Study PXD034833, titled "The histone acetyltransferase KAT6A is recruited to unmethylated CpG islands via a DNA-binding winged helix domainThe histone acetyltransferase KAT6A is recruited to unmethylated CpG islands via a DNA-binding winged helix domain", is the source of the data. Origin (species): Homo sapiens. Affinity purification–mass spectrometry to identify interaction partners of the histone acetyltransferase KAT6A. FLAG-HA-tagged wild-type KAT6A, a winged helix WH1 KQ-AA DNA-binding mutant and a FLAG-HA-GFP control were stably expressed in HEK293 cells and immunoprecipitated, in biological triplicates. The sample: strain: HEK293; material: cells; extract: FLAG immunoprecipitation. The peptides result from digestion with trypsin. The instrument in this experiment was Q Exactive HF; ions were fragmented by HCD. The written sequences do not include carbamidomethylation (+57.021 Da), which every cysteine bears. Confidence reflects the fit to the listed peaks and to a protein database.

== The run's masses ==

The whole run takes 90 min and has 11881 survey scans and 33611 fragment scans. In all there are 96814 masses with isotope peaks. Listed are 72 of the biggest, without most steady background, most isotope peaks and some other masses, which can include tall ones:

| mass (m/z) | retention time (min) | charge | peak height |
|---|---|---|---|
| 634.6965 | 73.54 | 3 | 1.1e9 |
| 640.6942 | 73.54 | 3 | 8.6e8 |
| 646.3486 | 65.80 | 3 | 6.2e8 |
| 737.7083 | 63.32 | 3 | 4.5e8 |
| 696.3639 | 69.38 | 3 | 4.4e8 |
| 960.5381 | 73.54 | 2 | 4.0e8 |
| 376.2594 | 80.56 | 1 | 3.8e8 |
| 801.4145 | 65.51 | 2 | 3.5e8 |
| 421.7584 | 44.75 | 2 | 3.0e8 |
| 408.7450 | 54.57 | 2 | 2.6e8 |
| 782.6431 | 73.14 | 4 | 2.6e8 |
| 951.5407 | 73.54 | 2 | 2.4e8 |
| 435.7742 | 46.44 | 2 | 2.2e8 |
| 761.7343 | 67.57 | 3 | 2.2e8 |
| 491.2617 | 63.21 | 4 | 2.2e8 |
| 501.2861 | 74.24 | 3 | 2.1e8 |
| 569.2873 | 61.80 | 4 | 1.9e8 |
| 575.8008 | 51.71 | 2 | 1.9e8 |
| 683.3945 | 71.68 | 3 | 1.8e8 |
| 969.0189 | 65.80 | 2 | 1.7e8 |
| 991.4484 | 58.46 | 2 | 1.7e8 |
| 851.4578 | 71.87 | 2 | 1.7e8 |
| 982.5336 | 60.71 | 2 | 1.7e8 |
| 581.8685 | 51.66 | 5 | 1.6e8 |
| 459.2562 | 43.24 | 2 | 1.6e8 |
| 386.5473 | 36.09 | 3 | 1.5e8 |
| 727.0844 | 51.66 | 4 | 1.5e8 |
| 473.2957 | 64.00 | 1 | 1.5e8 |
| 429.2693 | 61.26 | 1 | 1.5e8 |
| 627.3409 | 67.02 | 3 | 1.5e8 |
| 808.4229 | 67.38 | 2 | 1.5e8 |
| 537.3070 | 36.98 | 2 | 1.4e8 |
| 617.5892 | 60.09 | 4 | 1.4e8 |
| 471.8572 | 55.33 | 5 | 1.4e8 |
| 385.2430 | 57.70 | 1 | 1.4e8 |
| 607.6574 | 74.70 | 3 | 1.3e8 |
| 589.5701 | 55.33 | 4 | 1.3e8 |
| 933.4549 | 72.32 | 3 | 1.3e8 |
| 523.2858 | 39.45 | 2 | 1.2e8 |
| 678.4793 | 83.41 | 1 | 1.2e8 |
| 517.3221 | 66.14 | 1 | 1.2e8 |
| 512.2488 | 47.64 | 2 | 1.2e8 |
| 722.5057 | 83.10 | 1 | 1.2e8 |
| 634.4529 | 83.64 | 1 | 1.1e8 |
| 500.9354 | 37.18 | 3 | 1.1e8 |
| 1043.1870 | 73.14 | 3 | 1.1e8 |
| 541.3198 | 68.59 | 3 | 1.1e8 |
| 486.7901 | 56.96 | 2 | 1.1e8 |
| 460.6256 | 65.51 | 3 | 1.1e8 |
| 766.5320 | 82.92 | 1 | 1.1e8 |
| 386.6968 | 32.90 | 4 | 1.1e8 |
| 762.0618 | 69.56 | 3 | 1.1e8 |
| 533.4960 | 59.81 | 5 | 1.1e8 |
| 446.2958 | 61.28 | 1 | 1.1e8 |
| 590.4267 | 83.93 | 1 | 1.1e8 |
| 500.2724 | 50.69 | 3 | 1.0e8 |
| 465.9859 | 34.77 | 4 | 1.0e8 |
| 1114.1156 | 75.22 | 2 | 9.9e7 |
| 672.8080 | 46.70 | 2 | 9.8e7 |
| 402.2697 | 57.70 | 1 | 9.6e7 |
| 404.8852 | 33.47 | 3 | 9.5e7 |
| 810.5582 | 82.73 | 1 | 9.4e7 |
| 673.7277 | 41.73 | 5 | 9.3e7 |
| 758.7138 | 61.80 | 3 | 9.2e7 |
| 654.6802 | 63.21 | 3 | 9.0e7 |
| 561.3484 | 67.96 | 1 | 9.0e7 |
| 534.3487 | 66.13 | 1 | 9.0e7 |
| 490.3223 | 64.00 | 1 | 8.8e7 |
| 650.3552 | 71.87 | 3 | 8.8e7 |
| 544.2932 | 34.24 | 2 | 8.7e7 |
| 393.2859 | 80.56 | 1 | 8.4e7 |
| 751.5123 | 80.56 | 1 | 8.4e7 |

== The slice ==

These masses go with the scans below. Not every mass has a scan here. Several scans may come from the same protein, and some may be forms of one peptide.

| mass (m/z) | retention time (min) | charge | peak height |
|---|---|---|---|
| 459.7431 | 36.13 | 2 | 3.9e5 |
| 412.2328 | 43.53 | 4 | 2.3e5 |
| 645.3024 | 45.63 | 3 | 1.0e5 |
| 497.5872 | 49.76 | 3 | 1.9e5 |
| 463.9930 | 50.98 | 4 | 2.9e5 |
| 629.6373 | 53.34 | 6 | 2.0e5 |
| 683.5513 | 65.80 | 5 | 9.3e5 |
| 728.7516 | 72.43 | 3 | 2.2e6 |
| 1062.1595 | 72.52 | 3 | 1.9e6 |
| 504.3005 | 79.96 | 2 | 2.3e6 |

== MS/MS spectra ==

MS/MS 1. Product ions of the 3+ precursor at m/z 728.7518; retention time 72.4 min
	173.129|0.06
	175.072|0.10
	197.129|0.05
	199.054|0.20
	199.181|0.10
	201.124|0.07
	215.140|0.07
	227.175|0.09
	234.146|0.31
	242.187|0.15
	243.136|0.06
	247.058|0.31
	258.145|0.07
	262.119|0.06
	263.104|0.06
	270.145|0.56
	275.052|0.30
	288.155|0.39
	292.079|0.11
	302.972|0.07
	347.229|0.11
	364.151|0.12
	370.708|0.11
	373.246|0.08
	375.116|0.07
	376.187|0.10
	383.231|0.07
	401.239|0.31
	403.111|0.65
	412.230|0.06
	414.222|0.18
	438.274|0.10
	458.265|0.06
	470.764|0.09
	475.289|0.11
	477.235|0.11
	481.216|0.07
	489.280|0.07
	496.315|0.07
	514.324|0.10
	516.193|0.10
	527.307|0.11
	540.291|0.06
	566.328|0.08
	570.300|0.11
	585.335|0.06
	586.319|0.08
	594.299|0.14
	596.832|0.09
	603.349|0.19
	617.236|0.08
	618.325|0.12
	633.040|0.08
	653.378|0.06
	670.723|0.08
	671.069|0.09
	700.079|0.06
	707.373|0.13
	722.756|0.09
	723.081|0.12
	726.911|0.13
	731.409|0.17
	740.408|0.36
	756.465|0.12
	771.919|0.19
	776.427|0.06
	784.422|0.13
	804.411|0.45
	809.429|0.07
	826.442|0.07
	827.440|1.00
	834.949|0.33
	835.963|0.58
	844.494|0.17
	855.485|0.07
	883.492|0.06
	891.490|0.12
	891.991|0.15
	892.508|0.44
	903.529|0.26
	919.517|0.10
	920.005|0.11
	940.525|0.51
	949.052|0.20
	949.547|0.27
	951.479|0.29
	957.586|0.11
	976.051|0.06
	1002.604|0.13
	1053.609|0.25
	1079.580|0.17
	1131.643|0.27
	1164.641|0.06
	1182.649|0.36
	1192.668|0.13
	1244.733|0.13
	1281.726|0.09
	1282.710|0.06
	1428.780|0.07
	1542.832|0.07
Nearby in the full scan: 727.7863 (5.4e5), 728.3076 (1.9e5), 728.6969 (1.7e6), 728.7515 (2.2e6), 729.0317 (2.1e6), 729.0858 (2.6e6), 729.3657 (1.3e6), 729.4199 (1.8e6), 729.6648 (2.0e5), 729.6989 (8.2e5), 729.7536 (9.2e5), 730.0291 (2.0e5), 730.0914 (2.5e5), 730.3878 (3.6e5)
What each peak is: y_2 (234.146); y_3 (347.229); y_4 (475.289); y_5 (603.349); y_6 (740.408); y_6++ (370.708); y_7 (827.440); y_7++ (414.222); y_8 (940.525); y_8++ (470.764); y_9 (1053.609); y_9++ (527.307); y_10 (1182.649); y_11 (1281.726); y_12 (1428.780); y_13 (1542.832); y_13++ (771.919); y_14++ (835.963); y_15++ (892.508); y_16++ (949.052); y_16+++ (633.040); b_2 (175.072); b_3 (288.155); b_4 (401.239); b_5 (514.324); b_7 (756.465); b_8 (903.529); b_9 (1002.604); b_10 (1131.643); b_10++ (566.328); b_11 (1244.733); b_15++ (855.485); b_16++ (919.517); b_17++ (976.051); y_4-NH3 (458.265); y_5-H2O (585.335); y_5-NH3 (586.319); y_7-H2O (809.429); y_10-H2O (1164.641); b_3-H2O (270.145); b_4-H2O (383.231); b_5-H2O (496.315); a_4 (373.246); precursor-H2O+++ (722.756); precursor-NH3+++ (723.081); internal-SI-CO (173.129); internal-IL-CO (199.181); internal-SI (201.124); internal-EL-CO (215.140); internal-IL (227.175); internal-LK (242.187); internal-EL (243.136); internal-NF (262.119); internal-FVE (376.187); internal-SHQQ (481.216); internal-KNFV (489.280); y_16++ isotope (949.547)
Plausible peptides:
1) SSILLKNFVELISHQQLSK: 0.99
Protein: Testis-expressed protein 10 (TEX10, Q9NXF1)

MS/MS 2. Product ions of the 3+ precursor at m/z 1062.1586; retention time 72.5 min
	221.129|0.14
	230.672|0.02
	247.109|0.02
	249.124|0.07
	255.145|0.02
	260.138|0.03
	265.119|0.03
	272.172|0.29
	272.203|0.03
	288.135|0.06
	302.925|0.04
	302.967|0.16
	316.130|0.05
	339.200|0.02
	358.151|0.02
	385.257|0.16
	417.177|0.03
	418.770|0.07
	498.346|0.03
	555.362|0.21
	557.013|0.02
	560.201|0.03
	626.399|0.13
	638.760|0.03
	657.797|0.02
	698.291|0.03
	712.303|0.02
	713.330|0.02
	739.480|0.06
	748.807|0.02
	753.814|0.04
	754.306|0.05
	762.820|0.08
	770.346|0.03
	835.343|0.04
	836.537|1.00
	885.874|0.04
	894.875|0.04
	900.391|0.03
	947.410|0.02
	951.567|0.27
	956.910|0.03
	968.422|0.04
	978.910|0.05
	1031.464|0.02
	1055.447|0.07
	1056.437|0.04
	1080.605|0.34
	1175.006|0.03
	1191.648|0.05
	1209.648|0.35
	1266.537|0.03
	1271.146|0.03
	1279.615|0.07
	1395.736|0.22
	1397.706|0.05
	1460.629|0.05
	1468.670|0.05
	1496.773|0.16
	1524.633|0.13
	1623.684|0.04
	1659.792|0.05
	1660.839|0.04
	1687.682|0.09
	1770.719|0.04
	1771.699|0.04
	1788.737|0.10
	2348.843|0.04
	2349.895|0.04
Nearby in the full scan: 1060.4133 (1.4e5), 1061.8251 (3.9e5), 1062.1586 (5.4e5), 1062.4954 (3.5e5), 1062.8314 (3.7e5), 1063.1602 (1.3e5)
What each peak is: y_2 (272.172); y_3 (385.257); y_4 (498.346); y_5 (555.362); y_6 (626.399); y_7 (739.480); y_8 (836.537); y_8++ (418.770); y_9 (951.567); y_10 (1080.605); y_11 (1209.648); y_12 (1395.736); y_13 (1496.773); y_22++ (1279.615); b_2 (249.124); b_8 (968.422); b_9 (1055.447); b_11 (1266.537); b_12++ (698.291); b_13 (1524.633); b_13++ (762.820); b_14 (1687.682); b_15 (1788.737); b_15++ (894.875); y_2-NH3 (255.145); y_11-H2O (1191.648); b_13-CH4SO (1460.629); b_13-H2O++ (753.814); b_13-NH3++ (754.306); b_14-CH4SO (1623.684); b_14-H2O++ (835.343); b_15-H2O (1770.719); b_15-NH3 (1771.699); b_15-H2O++ (885.874); b_16-H2O++ (978.910); a_2 (221.129); internal-YT-H2O (247.109); internal-TW-CO (260.138); internal-YT (265.119); internal-TW (288.135); internal-WE (316.130); internal-PLAG (339.200); internal-TWE (417.177); internal-WEED (560.201)
Plausible peptides:
1) TFTM[Oxidation]EGERSPNEEYTWEEDPLAGIIPR picked at isotope +1: 0.90
Protein: Kinesin-like protein KIF11 (KIF11, P52732)

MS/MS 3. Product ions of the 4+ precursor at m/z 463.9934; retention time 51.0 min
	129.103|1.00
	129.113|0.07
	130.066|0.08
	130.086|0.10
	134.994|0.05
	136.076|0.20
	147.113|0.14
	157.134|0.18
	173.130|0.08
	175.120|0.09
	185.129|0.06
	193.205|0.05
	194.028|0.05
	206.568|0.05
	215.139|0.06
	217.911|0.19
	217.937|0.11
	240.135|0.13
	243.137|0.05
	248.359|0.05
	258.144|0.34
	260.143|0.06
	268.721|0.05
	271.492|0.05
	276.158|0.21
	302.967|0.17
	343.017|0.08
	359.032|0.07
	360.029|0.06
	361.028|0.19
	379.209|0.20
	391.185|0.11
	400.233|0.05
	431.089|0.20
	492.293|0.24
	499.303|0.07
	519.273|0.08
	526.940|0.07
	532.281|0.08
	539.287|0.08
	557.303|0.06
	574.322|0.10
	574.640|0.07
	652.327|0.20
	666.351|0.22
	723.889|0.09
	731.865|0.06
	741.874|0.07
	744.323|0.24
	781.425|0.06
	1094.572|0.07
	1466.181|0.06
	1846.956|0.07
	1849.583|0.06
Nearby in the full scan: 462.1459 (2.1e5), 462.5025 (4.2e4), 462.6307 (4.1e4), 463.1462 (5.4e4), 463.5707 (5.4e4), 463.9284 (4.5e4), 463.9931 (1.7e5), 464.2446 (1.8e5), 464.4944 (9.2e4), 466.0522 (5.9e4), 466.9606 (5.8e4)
What each peak is: y_1 (147.113); y_2 (276.158); y_3 (391.185); y_4 (519.273); y_5 (666.351); y_8 (1094.572); y_13+++ (574.640); b_2 (260.143); y_1-H2O (129.103); y_1-NH3 (130.086); y_2-H2O (258.144); y_2-NH3++ (130.066); y_11-H2O++ (731.865)
Plausible peptides:
1) MKLEEKEWLFKDEK: 0.99
Protein: Ankyrin repeat domain-containing protein 11 (ANKRD11, Q6UB99)

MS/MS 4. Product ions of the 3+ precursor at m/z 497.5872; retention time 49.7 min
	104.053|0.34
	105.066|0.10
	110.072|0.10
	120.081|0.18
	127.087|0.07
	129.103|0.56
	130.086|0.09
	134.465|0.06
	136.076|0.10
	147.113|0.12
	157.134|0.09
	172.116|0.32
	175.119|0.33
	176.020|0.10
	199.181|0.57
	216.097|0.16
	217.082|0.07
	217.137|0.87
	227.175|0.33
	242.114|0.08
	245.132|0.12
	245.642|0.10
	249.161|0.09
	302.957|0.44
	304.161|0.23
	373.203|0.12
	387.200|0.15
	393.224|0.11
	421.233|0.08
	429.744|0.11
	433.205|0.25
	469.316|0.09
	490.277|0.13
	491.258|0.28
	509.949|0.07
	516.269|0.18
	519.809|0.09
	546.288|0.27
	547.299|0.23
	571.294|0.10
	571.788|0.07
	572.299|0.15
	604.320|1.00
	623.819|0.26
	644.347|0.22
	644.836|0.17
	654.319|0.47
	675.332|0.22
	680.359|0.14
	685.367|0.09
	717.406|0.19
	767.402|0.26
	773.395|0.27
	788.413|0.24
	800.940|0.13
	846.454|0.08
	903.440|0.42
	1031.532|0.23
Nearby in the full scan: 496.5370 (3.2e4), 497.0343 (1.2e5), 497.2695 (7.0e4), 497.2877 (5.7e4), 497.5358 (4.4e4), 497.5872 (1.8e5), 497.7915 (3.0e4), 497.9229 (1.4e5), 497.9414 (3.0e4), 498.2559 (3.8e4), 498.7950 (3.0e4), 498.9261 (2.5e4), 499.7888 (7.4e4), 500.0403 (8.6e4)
What each peak is: y_1 (175.119); y_2 (304.161); y_3 (433.205); y_4 (546.288); y_5 (675.332); y_6 (788.413); y_7 (903.440); y_8 (1031.532); y_8++ (516.269); y_10++ (623.819); y_11++ (680.359); b_2 (245.132); y_9-NH3++ (571.788); b_5-NH3 (571.294); a_2 (217.137); immonium M (104.053)
Plausible peptides:
1) MLSQKDLEIEER: 0.99
Protein: Ankyrin repeat domain-containing protein 11 (ANKRD11, Q6UB99)

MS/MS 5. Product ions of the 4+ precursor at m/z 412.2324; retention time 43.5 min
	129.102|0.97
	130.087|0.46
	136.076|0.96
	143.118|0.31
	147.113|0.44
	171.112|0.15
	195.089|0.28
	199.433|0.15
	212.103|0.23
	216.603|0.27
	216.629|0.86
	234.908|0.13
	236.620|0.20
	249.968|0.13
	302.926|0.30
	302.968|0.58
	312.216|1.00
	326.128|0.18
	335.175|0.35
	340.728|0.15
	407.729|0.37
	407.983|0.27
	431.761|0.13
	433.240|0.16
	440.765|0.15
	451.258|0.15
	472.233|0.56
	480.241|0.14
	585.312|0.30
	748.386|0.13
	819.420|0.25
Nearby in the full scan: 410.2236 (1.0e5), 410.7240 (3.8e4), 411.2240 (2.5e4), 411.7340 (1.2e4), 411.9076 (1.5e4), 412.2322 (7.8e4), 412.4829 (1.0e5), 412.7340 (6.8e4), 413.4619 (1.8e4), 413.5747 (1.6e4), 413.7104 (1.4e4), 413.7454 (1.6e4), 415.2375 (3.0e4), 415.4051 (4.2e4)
What each peak is: y_1 (147.113); y_3 (335.175); y_4 (472.233); y_4++ (236.620); y_5 (585.312); y_6 (748.386); y_7 (819.420); y_1-H2O (129.102); y_1-NH3 (130.087); y_9-H2O++ (480.241); b_9-H2O++ (440.765); precursor-H2O++++ (407.729); precursor-NH3++++ (407.983); internal-LG-CO (143.118); internal-LG (171.112); internal-HG (195.089); internal-HGM (326.128); immonium Y (136.076)
Plausible peptides:
1) EKKLGLGTAYIHGMK: 0.90
Protein: Dolichol-phosphate mannosyltransferase subunit 1 (DPM1, O60762)

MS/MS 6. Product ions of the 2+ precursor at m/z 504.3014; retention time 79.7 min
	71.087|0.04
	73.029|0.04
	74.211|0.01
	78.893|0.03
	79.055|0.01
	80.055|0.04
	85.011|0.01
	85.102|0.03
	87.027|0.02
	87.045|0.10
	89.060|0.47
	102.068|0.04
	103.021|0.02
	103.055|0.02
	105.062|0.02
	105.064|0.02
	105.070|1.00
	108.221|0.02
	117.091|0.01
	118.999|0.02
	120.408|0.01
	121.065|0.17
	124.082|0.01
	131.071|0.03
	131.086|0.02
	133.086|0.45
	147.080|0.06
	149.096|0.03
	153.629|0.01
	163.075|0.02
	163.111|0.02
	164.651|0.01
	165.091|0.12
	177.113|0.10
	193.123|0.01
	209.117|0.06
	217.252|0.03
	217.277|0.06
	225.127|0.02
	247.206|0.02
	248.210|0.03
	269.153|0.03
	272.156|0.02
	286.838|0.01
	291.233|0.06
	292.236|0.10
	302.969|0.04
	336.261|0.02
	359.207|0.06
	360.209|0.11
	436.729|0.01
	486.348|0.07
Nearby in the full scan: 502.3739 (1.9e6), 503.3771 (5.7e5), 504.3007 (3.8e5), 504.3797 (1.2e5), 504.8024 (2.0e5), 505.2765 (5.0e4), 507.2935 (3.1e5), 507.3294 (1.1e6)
What each peak is: -
Plausible peptides: unassigned

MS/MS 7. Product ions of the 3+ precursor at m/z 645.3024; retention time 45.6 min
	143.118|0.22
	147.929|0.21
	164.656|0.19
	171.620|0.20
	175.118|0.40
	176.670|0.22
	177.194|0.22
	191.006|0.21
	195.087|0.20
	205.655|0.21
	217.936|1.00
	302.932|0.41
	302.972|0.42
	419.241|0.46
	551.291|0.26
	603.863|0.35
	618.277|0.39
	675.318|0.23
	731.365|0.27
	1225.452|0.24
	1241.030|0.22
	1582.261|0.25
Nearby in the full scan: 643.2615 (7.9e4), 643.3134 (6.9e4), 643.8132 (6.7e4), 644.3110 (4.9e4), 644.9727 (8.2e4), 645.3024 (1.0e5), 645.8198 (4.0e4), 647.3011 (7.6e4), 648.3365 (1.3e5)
What each peak is: -
Plausible peptides: unidentified

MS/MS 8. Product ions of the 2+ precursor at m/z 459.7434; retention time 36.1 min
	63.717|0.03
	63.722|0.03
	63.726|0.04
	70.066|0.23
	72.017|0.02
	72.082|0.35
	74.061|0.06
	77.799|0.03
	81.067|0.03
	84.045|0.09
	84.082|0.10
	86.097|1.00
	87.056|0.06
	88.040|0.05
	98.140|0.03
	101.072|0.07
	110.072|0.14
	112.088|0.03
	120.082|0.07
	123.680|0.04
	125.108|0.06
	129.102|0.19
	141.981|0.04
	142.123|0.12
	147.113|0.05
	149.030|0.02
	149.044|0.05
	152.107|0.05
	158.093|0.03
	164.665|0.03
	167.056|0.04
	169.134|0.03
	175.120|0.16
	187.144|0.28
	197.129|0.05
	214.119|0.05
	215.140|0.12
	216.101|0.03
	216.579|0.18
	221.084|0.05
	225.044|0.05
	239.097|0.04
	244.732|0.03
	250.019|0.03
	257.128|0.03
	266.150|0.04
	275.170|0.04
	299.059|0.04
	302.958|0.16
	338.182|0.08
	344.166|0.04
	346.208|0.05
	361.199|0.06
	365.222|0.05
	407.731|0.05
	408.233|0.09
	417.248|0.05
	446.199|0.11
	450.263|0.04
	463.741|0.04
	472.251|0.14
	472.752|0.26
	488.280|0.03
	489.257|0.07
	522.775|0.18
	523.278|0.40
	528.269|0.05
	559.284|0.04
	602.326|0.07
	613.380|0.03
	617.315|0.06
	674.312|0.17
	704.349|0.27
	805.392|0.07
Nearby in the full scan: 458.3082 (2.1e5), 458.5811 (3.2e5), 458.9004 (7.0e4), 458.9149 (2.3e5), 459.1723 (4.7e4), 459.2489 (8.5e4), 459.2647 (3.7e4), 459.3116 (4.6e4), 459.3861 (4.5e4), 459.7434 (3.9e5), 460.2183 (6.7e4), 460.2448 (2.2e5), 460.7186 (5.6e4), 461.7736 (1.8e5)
What each peak is: y_1 (175.120); y_2 (361.199); y_3 (489.257); y_4 (617.315); y_5 (704.349); y_6 (805.392); b_2 (215.140); y_1-NH3 (158.093); y_2-NH3 (344.166); b_2-H2O (197.129); a_2 (187.144); immonium T (74.061); immonium Q-NH3 (84.045); immonium L/I (86.097); immonium Q (101.072); immonium R-NH3 (112.088)
Plausible peptides:
1) LTSQQWR: 0.99
Protein: Testis-expressed protein 10 (TEX10, Q9NXF1)

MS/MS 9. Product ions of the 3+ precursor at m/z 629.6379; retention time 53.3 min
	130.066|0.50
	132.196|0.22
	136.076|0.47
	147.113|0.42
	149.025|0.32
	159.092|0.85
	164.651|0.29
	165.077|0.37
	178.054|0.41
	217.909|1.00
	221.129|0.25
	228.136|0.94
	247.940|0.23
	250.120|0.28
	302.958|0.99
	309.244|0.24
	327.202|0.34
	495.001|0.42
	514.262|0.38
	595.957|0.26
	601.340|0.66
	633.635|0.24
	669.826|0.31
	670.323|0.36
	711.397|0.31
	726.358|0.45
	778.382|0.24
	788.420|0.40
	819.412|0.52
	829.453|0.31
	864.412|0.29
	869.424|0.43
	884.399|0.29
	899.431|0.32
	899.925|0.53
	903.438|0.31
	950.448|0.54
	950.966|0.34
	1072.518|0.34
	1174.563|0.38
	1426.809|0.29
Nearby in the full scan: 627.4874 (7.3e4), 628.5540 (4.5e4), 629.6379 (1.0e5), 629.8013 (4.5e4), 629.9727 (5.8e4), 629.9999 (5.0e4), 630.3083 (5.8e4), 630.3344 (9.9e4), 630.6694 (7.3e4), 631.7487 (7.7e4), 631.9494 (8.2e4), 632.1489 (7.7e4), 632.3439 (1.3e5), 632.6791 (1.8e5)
What each peak is: -
Plausible peptides: unassigned

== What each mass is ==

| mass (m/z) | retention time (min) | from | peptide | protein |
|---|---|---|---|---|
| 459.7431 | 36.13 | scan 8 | LTSQQWR | TEX10 |
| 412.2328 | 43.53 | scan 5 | EKKLGLGTAYIHGMK | DPM1 |
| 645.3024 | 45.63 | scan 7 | not assigned | - |
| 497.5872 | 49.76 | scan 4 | MLSQKDLEIEER | ANKRD11 |
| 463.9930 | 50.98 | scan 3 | MKLEEKEWLFKDEK | ANKRD11 |
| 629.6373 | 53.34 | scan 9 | not assigned | - |
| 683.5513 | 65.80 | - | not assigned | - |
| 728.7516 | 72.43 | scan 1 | SSILLKNFVELISHQQLSK | TEX10 |
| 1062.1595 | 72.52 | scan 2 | TFTM[Oxidation]EGERSPNEEYTWEEDPLAGIIPR picked at isotope +1 | KIF11 |
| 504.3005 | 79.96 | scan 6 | not assigned | - |

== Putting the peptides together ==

- Scans 1 and 8: 2 peptides of Testis-expressed protein 10 (TEX10, Q9NXF1). These scans cover residues 179-197 and 218-224 of its 929 residues.
- Scans 3 and 4: 2 peptides of Ankyrin repeat domain-containing protein 11 (ANKRD11, Q6UB99). These scans cover residues 703-716 and 1586-1597 of its 2663 residues.